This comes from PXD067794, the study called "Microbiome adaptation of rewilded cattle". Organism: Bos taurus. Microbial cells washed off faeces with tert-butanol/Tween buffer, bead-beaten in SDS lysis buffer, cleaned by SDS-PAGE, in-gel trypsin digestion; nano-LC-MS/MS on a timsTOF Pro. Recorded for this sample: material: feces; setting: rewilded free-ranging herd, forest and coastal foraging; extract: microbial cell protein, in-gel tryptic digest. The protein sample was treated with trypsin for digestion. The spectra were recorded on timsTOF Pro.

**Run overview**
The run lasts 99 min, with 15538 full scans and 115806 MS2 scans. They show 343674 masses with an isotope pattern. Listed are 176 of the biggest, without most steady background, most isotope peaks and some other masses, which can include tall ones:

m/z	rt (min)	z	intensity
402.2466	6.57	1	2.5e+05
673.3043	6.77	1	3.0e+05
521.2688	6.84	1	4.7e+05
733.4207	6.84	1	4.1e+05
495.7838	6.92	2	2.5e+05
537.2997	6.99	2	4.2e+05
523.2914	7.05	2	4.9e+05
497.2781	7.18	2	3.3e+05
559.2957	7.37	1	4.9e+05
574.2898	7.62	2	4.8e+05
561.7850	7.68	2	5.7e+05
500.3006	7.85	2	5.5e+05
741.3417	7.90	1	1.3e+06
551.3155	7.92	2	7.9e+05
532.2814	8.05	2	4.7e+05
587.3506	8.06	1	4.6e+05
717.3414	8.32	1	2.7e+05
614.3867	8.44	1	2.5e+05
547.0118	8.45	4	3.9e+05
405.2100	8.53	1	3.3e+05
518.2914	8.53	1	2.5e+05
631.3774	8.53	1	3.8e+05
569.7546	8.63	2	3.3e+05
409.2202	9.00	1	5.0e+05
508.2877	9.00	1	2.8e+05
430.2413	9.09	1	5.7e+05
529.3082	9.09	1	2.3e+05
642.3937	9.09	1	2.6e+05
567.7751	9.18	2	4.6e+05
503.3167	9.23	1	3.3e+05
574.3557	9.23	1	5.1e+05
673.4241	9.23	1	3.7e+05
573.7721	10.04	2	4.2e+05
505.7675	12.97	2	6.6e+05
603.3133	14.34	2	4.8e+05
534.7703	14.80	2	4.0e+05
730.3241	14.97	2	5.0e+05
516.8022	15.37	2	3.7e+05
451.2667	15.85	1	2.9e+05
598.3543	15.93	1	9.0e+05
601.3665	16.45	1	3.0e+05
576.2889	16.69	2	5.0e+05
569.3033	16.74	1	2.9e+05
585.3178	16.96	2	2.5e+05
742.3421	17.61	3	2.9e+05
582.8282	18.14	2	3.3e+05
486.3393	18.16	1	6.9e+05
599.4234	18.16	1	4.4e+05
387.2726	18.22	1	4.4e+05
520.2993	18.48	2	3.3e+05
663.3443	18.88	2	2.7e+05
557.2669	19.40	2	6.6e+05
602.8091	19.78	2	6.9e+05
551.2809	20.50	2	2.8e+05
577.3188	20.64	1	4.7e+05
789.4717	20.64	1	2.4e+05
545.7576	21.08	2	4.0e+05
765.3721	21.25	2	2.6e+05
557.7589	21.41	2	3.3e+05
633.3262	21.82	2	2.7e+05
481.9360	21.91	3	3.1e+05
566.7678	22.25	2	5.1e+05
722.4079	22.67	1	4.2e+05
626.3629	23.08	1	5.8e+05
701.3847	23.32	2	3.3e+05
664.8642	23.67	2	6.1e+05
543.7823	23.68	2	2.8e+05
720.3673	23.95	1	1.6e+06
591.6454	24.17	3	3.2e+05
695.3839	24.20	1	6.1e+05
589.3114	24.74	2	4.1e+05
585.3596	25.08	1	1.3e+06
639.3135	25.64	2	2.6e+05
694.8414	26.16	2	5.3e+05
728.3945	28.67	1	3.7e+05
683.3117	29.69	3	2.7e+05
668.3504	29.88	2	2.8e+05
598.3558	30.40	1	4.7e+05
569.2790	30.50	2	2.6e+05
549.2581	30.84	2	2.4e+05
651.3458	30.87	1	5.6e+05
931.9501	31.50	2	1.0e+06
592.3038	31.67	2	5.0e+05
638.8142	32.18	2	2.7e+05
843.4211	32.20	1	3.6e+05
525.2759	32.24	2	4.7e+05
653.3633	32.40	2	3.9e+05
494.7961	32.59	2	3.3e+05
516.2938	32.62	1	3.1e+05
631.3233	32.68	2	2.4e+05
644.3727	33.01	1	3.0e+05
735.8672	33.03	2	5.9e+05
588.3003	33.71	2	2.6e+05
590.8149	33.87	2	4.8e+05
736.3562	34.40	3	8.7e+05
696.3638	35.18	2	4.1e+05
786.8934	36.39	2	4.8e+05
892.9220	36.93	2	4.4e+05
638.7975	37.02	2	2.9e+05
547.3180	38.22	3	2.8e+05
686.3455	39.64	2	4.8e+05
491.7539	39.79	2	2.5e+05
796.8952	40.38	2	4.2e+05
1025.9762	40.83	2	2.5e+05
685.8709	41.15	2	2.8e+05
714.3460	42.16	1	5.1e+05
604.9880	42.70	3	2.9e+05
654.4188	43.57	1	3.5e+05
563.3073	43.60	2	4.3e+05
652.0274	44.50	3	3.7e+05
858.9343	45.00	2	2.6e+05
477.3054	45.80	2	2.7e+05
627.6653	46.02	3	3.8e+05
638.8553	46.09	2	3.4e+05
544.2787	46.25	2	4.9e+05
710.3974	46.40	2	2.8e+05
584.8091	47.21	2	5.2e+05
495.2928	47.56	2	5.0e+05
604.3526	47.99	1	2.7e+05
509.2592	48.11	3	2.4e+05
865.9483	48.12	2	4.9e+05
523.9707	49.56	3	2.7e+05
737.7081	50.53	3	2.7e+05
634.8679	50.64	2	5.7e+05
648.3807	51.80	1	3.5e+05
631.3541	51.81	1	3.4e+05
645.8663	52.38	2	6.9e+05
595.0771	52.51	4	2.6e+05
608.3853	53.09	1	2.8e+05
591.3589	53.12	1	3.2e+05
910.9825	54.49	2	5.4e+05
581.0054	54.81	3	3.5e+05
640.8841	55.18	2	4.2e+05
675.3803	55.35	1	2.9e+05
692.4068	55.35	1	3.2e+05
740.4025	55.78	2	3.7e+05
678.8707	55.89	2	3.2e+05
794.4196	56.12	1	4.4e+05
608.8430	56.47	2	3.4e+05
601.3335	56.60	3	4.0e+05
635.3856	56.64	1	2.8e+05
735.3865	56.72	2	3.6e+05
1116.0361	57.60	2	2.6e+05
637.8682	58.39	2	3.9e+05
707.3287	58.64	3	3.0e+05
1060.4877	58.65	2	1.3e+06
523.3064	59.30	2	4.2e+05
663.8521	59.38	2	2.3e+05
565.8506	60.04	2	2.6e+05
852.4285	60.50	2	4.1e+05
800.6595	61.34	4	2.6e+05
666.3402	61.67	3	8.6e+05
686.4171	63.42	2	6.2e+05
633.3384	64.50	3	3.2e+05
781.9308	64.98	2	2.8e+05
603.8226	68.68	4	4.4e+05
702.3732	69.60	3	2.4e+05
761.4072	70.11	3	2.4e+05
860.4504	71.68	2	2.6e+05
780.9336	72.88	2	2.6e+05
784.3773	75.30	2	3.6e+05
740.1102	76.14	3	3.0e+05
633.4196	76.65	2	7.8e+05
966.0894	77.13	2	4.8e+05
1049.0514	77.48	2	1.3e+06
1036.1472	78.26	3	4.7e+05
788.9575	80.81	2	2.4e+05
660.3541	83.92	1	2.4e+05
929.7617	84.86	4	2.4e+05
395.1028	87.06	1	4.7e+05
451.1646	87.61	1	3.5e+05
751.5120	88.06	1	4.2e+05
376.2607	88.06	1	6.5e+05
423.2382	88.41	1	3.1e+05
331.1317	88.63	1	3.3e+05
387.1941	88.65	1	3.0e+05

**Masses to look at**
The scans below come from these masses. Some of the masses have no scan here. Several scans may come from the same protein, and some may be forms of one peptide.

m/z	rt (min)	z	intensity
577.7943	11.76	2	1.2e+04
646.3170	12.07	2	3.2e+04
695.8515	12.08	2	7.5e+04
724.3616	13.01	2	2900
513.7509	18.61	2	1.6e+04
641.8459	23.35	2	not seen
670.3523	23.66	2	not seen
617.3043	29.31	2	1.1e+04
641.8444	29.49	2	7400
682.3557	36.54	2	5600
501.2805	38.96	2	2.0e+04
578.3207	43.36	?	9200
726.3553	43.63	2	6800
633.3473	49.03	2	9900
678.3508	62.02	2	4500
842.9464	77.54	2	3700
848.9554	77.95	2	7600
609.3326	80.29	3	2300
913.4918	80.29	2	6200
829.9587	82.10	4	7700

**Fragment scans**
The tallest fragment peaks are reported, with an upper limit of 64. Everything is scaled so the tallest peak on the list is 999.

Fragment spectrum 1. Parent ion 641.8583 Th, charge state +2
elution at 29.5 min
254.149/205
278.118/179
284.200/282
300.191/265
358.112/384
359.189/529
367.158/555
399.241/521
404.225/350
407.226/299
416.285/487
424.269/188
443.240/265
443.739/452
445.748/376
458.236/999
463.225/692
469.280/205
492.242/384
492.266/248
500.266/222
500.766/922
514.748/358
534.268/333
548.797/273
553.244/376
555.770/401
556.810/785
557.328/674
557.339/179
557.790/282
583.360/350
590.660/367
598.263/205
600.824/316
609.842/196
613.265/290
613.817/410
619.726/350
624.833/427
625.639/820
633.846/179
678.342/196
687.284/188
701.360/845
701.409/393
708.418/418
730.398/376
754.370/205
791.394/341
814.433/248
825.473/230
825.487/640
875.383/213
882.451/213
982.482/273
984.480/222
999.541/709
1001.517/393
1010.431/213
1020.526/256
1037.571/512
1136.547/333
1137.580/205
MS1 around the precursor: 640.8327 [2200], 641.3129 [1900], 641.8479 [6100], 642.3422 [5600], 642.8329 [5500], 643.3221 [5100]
Labelled peaks: y4 (458.236); y6 (701.360); y7 (814.433); y8 2+ (443.240); y9 (999.541); y9 2+ (500.266); y10 2+ (556.810); b3 (284.200); b5 (469.280); b8 (825.487); b10 (1037.571); y9-NH3 (982.482); b10-NH3 (1020.526)
Proposed peptides:
  GIINAIKDPDAR, probability 99%

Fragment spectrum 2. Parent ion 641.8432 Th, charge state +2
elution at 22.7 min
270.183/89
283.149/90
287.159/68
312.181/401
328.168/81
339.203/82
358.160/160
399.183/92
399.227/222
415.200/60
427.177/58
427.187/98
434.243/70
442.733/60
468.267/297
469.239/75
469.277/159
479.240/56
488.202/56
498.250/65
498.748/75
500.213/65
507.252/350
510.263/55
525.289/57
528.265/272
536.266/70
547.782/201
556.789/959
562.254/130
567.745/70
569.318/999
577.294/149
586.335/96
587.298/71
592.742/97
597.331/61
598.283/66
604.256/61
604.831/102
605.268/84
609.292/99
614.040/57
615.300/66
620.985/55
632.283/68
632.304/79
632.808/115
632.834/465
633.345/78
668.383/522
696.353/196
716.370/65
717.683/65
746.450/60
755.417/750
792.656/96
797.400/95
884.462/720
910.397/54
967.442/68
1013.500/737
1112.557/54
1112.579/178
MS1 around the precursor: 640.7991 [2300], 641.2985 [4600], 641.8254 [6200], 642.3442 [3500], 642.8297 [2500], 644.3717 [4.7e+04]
Labelled peaks: y2 (312.181); y4 (468.267); y5 (569.318); y6 (668.383); y7 (755.417); y8 (884.462); y8 2+ (442.733); y9 (1013.500); y9 2+ (507.252); y10 (1112.579); y10 2+ (556.789); b3 (270.183); b4 (399.227); b5 (528.265); b6 (615.300); y9-H2O 2+ (498.250); y9-NH3 2+ (498.748); y10-H2O 2+ (547.782); b5-H2O (510.263); b7-H2O (696.353); b8-H2O (797.400); parent-H2O 2+ (632.834); VEE internal (358.160)
Proposed peptides:
  GIVEESVTGVHR, probability 99%

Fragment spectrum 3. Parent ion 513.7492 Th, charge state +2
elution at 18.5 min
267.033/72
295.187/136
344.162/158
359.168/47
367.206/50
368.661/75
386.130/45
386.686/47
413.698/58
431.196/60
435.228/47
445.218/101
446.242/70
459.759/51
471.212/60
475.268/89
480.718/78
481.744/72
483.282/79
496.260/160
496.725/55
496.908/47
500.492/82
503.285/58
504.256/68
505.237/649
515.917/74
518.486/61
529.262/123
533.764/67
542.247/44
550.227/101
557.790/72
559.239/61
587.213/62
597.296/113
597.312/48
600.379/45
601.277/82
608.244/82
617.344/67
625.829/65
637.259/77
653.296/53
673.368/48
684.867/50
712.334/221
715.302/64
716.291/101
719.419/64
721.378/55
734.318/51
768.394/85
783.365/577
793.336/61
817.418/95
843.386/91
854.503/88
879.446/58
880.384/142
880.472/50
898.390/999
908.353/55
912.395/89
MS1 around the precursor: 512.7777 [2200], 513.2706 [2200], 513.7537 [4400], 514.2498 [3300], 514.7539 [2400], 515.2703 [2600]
Labelled peaks: y3 (496.260); y4 (597.296); y5 (712.334); y6 (783.365); y7 (898.390); b7 (880.384); b6-H2O (715.302); b6-NH3 (716.291); parent-NH3 2+ (505.237)
Proposed peptides:
  KDADTW(ox)FK, probability 75%

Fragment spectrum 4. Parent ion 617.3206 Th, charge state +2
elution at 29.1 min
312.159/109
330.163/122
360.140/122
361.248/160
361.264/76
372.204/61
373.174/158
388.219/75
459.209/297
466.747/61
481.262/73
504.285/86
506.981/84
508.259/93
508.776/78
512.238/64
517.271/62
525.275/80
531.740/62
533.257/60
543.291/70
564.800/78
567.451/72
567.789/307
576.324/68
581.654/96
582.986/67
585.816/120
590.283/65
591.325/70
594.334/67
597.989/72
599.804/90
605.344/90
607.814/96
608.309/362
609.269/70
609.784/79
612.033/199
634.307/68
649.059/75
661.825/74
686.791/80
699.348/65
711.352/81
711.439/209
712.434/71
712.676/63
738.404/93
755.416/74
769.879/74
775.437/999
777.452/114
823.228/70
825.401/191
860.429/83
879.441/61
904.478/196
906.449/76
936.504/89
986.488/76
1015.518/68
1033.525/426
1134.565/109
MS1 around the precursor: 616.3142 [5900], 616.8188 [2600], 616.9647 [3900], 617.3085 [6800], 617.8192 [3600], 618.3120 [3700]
Labelled peaks: y3 (361.248); y7 (775.437); y7 2+ (388.219); y8 (904.478); y9 (1033.525); y9 2+ (517.271); y10 (1134.565); y10 2+ (567.789); b3 (330.163); b4 (459.209); y7-CH4SO (711.439); y9-H2O (1015.518); y9-H2O 2+ (508.259); b3-H2O (312.159); parent-H2O 2+ (608.309); TEE internal (360.140)
Proposed peptides:
  VTEEPM(ox)GITLK, probability 30%
  LSQ(deam)EEILGSTR, probability 10%

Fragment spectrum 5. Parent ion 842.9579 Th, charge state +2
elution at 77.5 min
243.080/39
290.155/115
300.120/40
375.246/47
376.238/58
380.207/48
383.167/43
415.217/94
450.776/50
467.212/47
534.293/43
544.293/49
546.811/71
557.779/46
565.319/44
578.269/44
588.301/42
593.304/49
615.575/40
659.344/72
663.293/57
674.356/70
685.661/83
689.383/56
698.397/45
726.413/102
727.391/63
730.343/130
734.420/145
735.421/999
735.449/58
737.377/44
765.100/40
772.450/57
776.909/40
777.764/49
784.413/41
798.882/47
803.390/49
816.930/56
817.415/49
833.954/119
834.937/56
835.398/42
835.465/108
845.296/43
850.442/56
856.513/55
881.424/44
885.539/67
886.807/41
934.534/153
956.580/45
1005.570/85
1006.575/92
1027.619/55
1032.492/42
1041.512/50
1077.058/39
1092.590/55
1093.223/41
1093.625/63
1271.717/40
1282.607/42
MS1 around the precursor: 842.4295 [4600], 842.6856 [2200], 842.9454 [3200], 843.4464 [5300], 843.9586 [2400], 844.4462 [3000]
Labelled peaks: y6 (734.420); y7 (835.465); y8 (934.534); y9 (1005.570); y10 (1092.590); y10 2+ (546.811); y12 2+ (698.397); b3 (290.155); b5 (593.304); b8 (850.442); y12-H2O 2+ (689.383); parent-H2O 2+ (833.954); y9 13C (1006.575)
Proposed peptides:
  AFALW(kyn)SAVTPLTFTR, probability 40%

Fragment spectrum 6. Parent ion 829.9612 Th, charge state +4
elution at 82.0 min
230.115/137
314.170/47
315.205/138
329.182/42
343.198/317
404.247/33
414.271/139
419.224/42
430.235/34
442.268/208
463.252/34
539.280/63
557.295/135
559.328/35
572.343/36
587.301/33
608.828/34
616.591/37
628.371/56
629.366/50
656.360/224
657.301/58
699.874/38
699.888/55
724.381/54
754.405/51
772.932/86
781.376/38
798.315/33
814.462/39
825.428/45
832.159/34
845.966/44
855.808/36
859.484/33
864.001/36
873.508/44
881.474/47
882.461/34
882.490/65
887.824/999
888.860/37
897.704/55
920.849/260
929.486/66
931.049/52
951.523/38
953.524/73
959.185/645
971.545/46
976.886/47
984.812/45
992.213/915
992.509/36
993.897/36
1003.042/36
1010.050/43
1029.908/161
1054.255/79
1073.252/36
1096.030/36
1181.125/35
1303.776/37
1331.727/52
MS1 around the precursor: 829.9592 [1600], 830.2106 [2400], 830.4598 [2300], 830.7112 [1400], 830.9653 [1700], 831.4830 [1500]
Labelled peaks: y4 (404.247); y10 (971.545); y27 3+ (887.824); y28 3+ (920.849); y29 3+ (959.185); y30 3+ (992.213); y31 3+ (1029.908); b3 (230.115); b4 (343.198); b5 (442.268); b6 (557.295); b7 (656.360); b6-H2O (539.280); b19-H2O 2+ (951.523); a4 (315.205); a5 (414.271); a7 (628.371); VDV internal (314.170)
Proposed peptides:
  TGAIVDVPVGEELLGRVVDALGNAIDGKGPIGSK, probability 25%
  QLHHAVIPHGKGGRSSVSGIVATVFGATGFLGR as its M+3 isotope, probability 25%

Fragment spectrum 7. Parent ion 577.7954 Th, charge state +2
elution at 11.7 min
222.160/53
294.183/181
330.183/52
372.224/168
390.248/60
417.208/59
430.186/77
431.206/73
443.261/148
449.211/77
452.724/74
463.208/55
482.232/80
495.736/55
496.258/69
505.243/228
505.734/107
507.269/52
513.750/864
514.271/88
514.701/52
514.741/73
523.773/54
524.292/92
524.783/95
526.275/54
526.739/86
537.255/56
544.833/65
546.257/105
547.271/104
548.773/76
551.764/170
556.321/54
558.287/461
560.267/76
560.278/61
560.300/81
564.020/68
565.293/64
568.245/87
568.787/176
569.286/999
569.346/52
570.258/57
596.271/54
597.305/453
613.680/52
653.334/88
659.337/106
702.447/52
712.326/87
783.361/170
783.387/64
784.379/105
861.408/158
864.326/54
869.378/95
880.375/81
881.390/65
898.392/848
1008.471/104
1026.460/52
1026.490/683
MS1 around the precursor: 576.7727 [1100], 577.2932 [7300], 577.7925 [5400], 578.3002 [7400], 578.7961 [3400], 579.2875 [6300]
Labelled peaks: y2 (294.183); y3 (496.258); y4 (597.305); y5 (712.326); y6 (783.361); y7 (898.392); y8 (1026.490); y8 2+ (513.750); b3 (372.224); b4 (443.261); b5 (558.287); b6 (659.337); b7 (861.408); b7 2+ (431.206); b8 (1008.471); y7-H2O (880.375); y8-NH3 2+ (505.243); b8-H2O 2+ (495.736); parent-H2O 2+ (568.787); parent-NH3 2+ (569.286)
Proposed peptides:
  KKDADTW(ox)FK, probability 90%

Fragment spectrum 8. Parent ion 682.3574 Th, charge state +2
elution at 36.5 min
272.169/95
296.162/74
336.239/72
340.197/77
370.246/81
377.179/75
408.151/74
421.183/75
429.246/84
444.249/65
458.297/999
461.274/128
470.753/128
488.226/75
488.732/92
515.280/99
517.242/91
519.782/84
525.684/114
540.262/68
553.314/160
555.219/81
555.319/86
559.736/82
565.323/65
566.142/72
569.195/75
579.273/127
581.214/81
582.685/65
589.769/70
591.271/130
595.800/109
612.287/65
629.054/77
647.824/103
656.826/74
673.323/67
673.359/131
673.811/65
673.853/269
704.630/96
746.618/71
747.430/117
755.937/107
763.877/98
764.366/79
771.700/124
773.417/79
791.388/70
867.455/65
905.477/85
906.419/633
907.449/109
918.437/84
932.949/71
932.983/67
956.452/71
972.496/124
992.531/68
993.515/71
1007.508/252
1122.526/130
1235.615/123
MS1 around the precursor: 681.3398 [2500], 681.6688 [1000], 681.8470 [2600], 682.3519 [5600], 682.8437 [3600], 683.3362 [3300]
Labelled peaks: y4 (458.297); y9 (1007.508); y10 (1122.526); y11 (1235.615); b4 (444.249); b5 (515.280); b7 (791.388); b8 (906.419); y5-H2O (555.319); parent-H2O 2+ (673.359); parent-NH3 2+ (673.853)
Proposed peptides:
  KLDSAFEDPLTK, probability 99%

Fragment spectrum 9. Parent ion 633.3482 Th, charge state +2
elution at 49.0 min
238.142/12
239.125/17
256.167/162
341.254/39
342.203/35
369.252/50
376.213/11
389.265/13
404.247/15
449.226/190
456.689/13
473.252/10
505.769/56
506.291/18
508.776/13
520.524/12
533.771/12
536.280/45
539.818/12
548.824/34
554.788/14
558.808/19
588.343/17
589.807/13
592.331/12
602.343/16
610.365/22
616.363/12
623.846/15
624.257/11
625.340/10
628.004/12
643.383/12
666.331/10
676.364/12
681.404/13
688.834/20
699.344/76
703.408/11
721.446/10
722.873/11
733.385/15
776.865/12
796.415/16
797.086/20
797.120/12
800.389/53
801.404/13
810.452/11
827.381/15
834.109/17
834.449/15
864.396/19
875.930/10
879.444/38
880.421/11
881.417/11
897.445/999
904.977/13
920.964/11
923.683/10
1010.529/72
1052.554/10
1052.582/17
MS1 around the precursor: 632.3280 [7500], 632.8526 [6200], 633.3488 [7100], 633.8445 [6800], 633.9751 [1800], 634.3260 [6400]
Labelled peaks: y5 (536.280); y6 (699.344); y7 (800.389); y8 (897.445); y8 2+ (449.226); y9 (1010.529); y9 2+ (505.769); b3 (256.167); b4 (369.252); y8-H2O (879.444); y8-NH3 (880.421); a4 (341.254); y8-NH3 13C (881.417)
Proposed peptides:
  GVVIPTYFGNAK, probability 90%

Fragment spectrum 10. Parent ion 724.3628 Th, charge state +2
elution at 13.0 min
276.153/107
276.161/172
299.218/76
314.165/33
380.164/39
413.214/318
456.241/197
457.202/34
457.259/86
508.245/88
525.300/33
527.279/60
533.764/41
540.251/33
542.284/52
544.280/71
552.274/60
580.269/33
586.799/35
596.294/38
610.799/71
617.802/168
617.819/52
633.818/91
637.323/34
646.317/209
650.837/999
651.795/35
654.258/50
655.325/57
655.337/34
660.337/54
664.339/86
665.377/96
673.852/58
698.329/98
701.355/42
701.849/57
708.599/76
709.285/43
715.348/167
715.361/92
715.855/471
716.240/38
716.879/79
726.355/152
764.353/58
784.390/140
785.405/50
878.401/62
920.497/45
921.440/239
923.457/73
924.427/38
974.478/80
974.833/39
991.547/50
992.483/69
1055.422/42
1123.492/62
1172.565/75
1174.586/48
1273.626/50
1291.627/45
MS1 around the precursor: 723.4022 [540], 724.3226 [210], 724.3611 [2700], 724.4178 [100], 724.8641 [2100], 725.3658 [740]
Labelled peaks: y2 (276.153); y3 (413.214); y5 (655.337); y6 (784.390); y7 (921.440); y8 (992.483); y10 2+ (617.802); y11 (1291.627); y11 2+ (646.317); b4 (456.241); b5 (527.279); b6 (664.339); b10 (1172.565); b10 2+ (586.799); b11 2+ (650.837); y5-H2O (637.323); y8-H2O (974.478); y11-H2O (1273.626); parent-H2O 2+ (715.361); parent-NH3 2+ (715.855)
Proposed peptides:
  (cam)-VGLEAHEEIHKE, probability 90%

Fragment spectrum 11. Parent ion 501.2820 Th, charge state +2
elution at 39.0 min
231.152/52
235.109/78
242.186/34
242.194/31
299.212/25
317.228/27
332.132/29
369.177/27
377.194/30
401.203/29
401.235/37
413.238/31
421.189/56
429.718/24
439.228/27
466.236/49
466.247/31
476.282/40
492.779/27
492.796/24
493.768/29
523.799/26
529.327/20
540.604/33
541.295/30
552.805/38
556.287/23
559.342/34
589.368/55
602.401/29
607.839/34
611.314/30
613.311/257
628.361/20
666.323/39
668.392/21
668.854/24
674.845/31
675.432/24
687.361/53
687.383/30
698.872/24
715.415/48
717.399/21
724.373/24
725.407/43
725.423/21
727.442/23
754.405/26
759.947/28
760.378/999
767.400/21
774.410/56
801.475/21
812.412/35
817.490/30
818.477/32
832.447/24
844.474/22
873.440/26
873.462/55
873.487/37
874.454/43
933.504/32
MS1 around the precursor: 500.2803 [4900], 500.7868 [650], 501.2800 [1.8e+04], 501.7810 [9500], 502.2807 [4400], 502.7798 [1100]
Labelled peaks: y5 (613.311); y6 (760.378); y7 (873.462); b2 (242.186); FS internal (235.109)
Proposed peptides:
  KIFFFSGR, probability 95%

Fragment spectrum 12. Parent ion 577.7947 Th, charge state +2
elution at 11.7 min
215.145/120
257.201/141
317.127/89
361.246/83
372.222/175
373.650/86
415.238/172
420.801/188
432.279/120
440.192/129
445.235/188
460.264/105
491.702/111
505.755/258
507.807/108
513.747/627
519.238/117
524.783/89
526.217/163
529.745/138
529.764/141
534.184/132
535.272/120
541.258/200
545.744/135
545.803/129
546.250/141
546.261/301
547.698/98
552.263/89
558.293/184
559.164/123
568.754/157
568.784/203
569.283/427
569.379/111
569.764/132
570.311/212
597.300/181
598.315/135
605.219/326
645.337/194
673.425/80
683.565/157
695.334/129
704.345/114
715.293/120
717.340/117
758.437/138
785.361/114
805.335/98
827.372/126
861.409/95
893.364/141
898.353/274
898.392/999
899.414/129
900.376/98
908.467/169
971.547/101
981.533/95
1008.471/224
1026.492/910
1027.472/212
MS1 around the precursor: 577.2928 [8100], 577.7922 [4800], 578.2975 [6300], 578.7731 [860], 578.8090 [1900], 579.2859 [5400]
Same precursor as scan 7 and at about the same time. The peaks in common include that scan's b3, b5, b7, b8, y4, y7, y8 and y8 2+.
Labelled peaks: y4 (597.300); y7 (898.392); y8 (1026.492); y8 2+ (513.747); b2 (257.201); b3 (372.222); b5 (558.293); b7 (861.409); b8 (1008.471); b5-NH3 (541.258); parent-H2O 2+ (568.784); parent-NH3 2+ (569.283)
Proposed peptides:
  KKDADTW(ox)FK, probability 65%

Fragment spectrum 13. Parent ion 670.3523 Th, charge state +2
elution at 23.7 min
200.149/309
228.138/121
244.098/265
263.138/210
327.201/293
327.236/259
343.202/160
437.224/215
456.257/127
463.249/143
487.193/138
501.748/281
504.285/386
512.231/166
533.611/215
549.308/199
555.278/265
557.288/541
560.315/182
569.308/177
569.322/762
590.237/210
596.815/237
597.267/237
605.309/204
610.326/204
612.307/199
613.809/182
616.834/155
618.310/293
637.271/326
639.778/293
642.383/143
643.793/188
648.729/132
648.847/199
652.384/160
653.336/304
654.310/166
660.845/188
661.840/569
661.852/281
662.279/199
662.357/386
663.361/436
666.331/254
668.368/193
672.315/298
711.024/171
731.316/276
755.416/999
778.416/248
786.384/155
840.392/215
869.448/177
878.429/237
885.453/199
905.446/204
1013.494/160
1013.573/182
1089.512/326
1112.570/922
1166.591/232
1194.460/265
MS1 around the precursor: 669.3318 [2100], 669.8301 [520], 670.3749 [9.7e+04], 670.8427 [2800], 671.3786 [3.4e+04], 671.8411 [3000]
Labelled peaks: y5 (569.322); y7 (755.416); y9 (1013.494); y10 (1112.570); b2 (228.138); b3 (327.201); b6 (672.315); b6-H2O (654.310); parent-NH3 2+ (661.840)
Proposed peptides:
  (cam)-GIVEESVTGVHR, probability 25%

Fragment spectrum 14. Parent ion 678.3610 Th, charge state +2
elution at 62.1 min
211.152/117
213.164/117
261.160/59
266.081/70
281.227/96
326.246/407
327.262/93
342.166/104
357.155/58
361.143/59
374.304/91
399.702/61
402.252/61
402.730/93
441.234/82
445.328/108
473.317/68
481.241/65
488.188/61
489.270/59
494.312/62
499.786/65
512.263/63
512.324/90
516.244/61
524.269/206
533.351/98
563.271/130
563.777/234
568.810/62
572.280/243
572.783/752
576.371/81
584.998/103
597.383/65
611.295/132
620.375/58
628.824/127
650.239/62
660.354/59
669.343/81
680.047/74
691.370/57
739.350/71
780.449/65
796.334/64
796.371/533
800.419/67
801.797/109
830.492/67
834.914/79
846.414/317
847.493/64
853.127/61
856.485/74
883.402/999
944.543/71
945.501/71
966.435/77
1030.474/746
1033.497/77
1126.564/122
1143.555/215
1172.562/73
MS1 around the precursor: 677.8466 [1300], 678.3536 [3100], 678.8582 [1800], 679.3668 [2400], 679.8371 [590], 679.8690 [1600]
Labelled peaks: y3 (524.269); y4 (611.295); y5 (739.350); y6 (796.371); y7 (883.402); y8 (1030.474); y9 (1143.555); y9 2+ (572.280); y10 2+ (628.824); b3 (326.246); b4 (473.317); y9-H2O 2+ (563.271); y9-NH3 2+ (563.777); parent-H2O 2+ (669.343); LF internal (261.160)
Proposed peptides:
  VLLFSGQSFW(ox)R, probability 70%

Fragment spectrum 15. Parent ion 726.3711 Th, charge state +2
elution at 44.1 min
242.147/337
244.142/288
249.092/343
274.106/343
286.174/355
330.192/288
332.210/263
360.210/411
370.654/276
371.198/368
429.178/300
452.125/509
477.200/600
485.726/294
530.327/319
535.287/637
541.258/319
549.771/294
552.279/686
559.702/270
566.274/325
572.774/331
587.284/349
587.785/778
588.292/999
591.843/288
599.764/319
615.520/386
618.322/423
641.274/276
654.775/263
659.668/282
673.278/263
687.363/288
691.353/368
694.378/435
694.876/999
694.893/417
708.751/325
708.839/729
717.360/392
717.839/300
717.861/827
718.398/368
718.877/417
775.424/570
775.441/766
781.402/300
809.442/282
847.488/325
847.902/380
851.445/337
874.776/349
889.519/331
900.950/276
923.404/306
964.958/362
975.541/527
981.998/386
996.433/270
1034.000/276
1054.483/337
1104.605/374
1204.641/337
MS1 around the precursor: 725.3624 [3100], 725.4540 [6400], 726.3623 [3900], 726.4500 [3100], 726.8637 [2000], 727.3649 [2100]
Labelled peaks: y4 (530.327); y7 (775.424); y9 (975.541); y10 (1104.605); b2 (249.092); b4 (477.200); parent-H2O 2+ (717.360); parent-NH3 2+ (717.861)
Proposed peptides:
  TM(ox)VESLSSAELLR, probability 90%

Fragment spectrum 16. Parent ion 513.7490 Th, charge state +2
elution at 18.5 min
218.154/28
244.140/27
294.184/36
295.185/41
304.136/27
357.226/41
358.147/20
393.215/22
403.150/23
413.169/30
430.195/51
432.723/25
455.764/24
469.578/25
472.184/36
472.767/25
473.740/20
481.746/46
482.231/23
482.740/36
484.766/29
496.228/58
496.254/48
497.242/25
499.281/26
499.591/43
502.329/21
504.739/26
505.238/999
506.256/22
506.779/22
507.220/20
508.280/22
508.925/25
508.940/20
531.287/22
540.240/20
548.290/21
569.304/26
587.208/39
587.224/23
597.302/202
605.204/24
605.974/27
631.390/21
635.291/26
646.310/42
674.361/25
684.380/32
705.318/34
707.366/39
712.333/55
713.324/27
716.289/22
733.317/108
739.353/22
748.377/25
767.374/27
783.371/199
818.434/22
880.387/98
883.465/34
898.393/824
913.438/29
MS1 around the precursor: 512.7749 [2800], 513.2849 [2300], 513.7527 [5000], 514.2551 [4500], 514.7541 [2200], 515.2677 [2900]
Compared with scan 7, this peptide measures about 128.09 Da lighter. Shared peaks include that scan's y2, y3, y4, y5, y6 and y7. Moved by the same mass: that scan's b5 to 430.195 (b4 here), b7 to 733.317 (b6 here), b8 to 880.387 (b7 here).
Labelled peaks: y2 (294.184); y3 (496.254); y4 (597.302); y5 (712.333); y6 (783.371); y7 (898.393); b4 (430.195); b6 (733.317); b7 (880.387); b4-NH3 (413.169); b6-NH3 (716.289); a6 (705.318); parent-H2O 2+ (504.739); parent-NH3 2+ (505.238); DADT internal (403.150)
Proposed peptides:
  KDADTW(ox)FK, probability 90%

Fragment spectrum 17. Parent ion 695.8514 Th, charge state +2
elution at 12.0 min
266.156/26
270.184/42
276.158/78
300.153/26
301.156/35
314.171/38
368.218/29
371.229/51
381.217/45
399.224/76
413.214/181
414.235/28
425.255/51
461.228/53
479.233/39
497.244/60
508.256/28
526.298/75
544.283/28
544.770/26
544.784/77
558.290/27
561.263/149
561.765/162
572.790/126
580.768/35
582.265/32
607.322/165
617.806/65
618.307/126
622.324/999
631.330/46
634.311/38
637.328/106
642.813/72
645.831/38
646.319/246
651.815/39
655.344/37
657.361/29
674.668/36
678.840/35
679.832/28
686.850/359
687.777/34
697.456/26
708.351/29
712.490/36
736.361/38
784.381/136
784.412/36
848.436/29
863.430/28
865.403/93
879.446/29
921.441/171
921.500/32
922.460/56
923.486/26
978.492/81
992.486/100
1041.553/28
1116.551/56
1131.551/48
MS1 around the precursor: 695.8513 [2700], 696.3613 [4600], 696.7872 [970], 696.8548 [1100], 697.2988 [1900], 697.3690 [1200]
Compared with scan 10, this peptide measures about 57.02 Da lighter. Shared peaks include that scan's y2, y3, y5, y6, y7, y8, y10 2+ and y11 2+. Moved by the same mass, divided by the ion's charge: that scan's b4 to 399.224, b6 to 607.322, b11 2+ to 622.324.
Labelled peaks: y2 (276.158); y3 (413.214); y4 (526.298); y5 (655.344); y6 (784.381); y7 (921.441); y7 2+ (461.228); y8 (992.486); y9 2+ (561.263); y10 2+ (617.806); y11 2+ (646.319); b3 (270.184); b4 (399.224); b6 (607.322); b7 (736.361); b8 (865.403); b9 (978.492); b11 2+ (622.324); y5-H2O (637.328); b4-H2O (381.217); a4 (371.229); parent-H2O 2+ (686.850); GLE internal (300.153); LEA internal (314.171); y9 2+ 13C (561.765)
Proposed peptides:
  VGLEAHEEIHKE, probability 99%

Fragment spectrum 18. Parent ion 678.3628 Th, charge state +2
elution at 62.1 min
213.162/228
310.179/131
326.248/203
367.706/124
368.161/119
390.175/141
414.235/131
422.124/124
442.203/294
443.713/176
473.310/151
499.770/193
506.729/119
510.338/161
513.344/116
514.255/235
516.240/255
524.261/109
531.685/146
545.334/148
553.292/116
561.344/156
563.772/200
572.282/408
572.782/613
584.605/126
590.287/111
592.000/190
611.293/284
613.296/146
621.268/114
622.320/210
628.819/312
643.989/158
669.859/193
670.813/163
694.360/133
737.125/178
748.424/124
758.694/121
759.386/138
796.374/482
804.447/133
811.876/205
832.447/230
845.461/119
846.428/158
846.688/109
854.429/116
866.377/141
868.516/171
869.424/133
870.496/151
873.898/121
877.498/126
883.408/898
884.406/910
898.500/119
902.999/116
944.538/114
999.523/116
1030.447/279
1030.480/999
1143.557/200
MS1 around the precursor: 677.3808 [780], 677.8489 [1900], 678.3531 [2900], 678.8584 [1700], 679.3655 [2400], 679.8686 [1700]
Labelled peaks: y3 (524.261); y4 (611.293); y6 (796.374); y7 (883.408); y7 2+ (442.203); y8 (1030.480); y9 (1143.557); y9 2+ (572.282); y10 2+ (628.819); b2 (213.162); b3 (326.248); b4 (473.310); b8 (832.447); y6-NH3 2+ (390.175); y7-NH3 (866.377); y8-H2O 2+ (506.729); y9-NH3 2+ (563.772); y7 13C (884.406)
Proposed peptides:
  VLLFSGQSFW(ox)R, probability 70%

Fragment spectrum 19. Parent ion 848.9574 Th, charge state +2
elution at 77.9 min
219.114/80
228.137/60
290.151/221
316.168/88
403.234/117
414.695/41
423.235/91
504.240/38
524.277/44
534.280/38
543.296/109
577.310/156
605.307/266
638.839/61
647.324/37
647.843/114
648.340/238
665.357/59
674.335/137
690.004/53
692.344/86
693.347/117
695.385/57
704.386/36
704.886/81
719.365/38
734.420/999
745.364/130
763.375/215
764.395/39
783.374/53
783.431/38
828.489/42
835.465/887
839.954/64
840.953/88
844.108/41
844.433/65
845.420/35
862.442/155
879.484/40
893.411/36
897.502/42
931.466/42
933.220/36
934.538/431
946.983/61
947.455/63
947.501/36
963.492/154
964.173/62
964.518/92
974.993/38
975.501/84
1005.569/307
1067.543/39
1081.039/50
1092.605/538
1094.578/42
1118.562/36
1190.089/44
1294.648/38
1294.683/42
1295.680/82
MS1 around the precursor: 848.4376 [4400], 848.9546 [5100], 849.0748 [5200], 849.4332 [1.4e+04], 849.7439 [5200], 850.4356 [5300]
Labelled peaks: y3 (423.235); y4 (524.277); y6 (734.420); y7 (835.465); y8 (934.538); y9 (1005.569); y10 (1092.605); y11 (1294.683); y11 2+ (647.843); y12 2+ (704.386); b2 (219.114); b3 (290.151); b4 (403.234); b5 (605.307); b6 (692.344); b7 (763.375); b8 (862.442); b9 (963.492); y11-H2O 2+ (638.839); y12-H2O 2+ (695.385); b6-H2O (674.335); b7-H2O (745.364); b8-H2O (844.433); a5 (577.310); parent-H2O 2+ (839.954); LW(ox) internal (316.168)
Proposed peptides:
  AFALW(ox)SAVTPLTFTR, probability 90%

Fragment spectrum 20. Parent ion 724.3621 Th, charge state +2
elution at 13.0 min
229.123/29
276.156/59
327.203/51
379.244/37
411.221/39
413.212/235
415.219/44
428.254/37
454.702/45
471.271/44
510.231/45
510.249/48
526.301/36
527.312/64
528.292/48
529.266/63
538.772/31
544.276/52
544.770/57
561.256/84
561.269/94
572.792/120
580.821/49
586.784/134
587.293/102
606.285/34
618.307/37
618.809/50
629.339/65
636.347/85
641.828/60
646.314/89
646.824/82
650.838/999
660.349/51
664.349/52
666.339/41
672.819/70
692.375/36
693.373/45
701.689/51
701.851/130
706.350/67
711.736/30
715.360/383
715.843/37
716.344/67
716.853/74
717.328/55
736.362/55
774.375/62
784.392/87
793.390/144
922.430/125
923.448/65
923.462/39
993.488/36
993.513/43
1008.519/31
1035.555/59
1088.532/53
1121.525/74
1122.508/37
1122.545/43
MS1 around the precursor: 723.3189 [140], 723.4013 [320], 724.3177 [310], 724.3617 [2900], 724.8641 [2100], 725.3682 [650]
Same precursor as scan 10 and at about the same time. Recurring here: that scan's b6, b11 2+, y2, y3, y6 and y11 2+.
Labelled peaks: y2 (276.156); y3 (413.212); y4 (526.301); y6 (784.392); y9 (1121.525); y9 2+ (561.269); y11 2+ (646.314); b3 (327.203); b6 (664.349); b7 (793.390); b8 (922.430); b10 2+ (586.784); b11 2+ (650.838); b11-H2O 2+ (641.828); a6 (636.347); parent-H2O 2+ (715.360); parent-NH3 2+ (715.843); IHK internal (379.244)
Proposed peptides:
  (cam)-VGLEAHEEIHKE, probability 70%

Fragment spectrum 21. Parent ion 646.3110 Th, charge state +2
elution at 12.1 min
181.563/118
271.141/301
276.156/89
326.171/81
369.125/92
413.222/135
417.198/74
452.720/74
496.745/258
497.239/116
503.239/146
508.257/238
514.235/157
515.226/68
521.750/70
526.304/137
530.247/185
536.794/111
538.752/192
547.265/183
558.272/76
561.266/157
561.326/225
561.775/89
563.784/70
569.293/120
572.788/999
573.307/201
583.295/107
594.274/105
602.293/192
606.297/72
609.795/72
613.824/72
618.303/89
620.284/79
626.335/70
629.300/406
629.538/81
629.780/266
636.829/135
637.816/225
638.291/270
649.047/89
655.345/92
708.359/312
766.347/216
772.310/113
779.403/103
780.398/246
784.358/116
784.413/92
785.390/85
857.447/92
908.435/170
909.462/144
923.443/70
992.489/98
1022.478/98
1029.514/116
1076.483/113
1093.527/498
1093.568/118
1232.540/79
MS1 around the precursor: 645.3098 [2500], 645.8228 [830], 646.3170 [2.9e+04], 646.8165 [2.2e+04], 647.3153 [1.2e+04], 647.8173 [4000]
Relative to scan 17, this peptide measures about 99.08 Da lighter. The two peak together, so the shorter may have broken off the longer in the ion source. Recurring here: scan 17's y2, y3, y4, y5, y8 and y9 2+. Shifted by that mass, divided by the ion's charge: scan 17's b11 2+ to 572.788 (b10 2+ here).
Labelled peaks: y2 (276.156); y3 (413.222); y4 (526.304); y5 (655.345); y8 (992.489); y8 2+ (496.745); y9 2+ (561.266); b5 (508.257); b7 (766.347); b10 2+ (572.788); y7-NH3 2+ (452.720); b10-H2O 2+ (563.784); parent-NH3 2+ (637.816)
Proposed peptides:
  GLEAHEEIHKE, probability 90%

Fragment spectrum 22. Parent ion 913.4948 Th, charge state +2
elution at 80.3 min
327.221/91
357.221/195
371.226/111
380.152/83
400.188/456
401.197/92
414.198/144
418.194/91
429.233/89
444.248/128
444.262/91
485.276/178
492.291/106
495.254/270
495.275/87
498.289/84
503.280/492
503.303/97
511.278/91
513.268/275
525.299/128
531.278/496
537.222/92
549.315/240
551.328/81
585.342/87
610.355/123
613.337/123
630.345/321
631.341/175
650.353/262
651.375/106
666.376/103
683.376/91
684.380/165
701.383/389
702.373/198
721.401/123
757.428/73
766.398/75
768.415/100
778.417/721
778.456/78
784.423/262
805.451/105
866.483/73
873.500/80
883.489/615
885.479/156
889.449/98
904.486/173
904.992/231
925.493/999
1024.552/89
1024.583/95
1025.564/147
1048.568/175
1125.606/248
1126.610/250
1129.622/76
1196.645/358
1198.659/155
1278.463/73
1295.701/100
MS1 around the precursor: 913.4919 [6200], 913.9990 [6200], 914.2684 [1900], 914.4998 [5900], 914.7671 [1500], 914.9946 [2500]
Labelled peaks: y4 (492.291); y5 (549.315); y7 (721.401); y8 (778.417); y9 (925.493); y10 (1024.552); y11 (1125.606); y12 (1196.645); y13 (1295.701); b5 (418.194); b6 (531.278); b7 (630.345); b8 (701.383); b11 (1048.568); y16-NH3 2+ (768.415); b5-H2O (400.188); b6-H2O (513.268); b8-H2O (683.376); b9-H2O (784.423); b10-H2O (883.489); a6 (503.280); parent-H2O 2+ (904.486); parent-H2O 2+ 13C (904.992); y11 13C (1126.610)
Proposed peptides:
  SSVSGIVATVFGATGFLGR, probability 99%

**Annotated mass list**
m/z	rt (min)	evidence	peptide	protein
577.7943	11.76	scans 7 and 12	KKDADTW(ox)FK	S100A8
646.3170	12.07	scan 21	GLEAHEEIHKE	S100A8
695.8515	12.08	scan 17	VGLEAHEEIHKE	S100A8
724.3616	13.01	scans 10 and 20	(cam)-VGLEAHEEIHKE	S100A8
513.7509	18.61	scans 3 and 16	KDADTW(ox)FK	S100A8
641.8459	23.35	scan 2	GIVEESVTGVHR	AHCYL2
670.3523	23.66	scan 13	(cam)-GIVEESVTGVHR (only a guess)	AHCYL2, if the peptide is right
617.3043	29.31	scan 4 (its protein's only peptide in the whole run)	VTEEPM(ox)GITLK (only a guess)	MPP1, if the peptide is right (rests on one peptide)
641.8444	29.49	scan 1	GIINAIKDPDAR	NDUFA9
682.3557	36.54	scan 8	KLDSAFEDPLTK	MMP9
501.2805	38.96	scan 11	KIFFFSGR	MMP9
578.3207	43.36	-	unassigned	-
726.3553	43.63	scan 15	TM(ox)VESLSSAELLR	CYFIP1
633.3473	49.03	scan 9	GVVIPTYFGNAK	MMP9
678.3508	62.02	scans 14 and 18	VLLFSGQSFW(ox)R (uncertain)	MMP9, if the peptide is right
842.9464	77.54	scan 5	AFALW(kyn)SAVTPLTFTR (only a guess)	MMP9, if the peptide is right
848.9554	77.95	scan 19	AFALW(ox)SAVTPLTFTR	MMP9
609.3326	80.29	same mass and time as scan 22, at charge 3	SSVSGIVATVFGATGFLGR	NDUFA9
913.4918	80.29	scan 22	SSVSGIVATVFGATGFLGR	NDUFA9
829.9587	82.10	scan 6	TGAIVDVPVGEELLGRVVDALGNAIDGKGPIGSK (only a guess)	ATP5F1A, if the peptide is right

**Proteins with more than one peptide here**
- Scans 1 and 22: 2 peptides of NADH dehydrogenase [ubiquinone] 1 alpha subcomplex subunit 9, mitochondrial (NDUFA9, P34943). These scans cover residues 49-67 and 248-259 of its 380 residues.
- Scans 7, 10, 16, 17 and 21: 4 peptides of Protein S100-A8 (S100A8, P28782). These scans cover residues 48-56 and 78-89 of its 89 residues. Scans 3, 12 and 20 may belong here too.
- Scans 8, 9, 11 and 19: 4 peptides of Matrix metalloproteinase-9 (MMP9, P52176). These scans cover residues 144-158, 215-226 and 571-590 of its 712 residues. Scans 5, 14 and 18 may belong here too.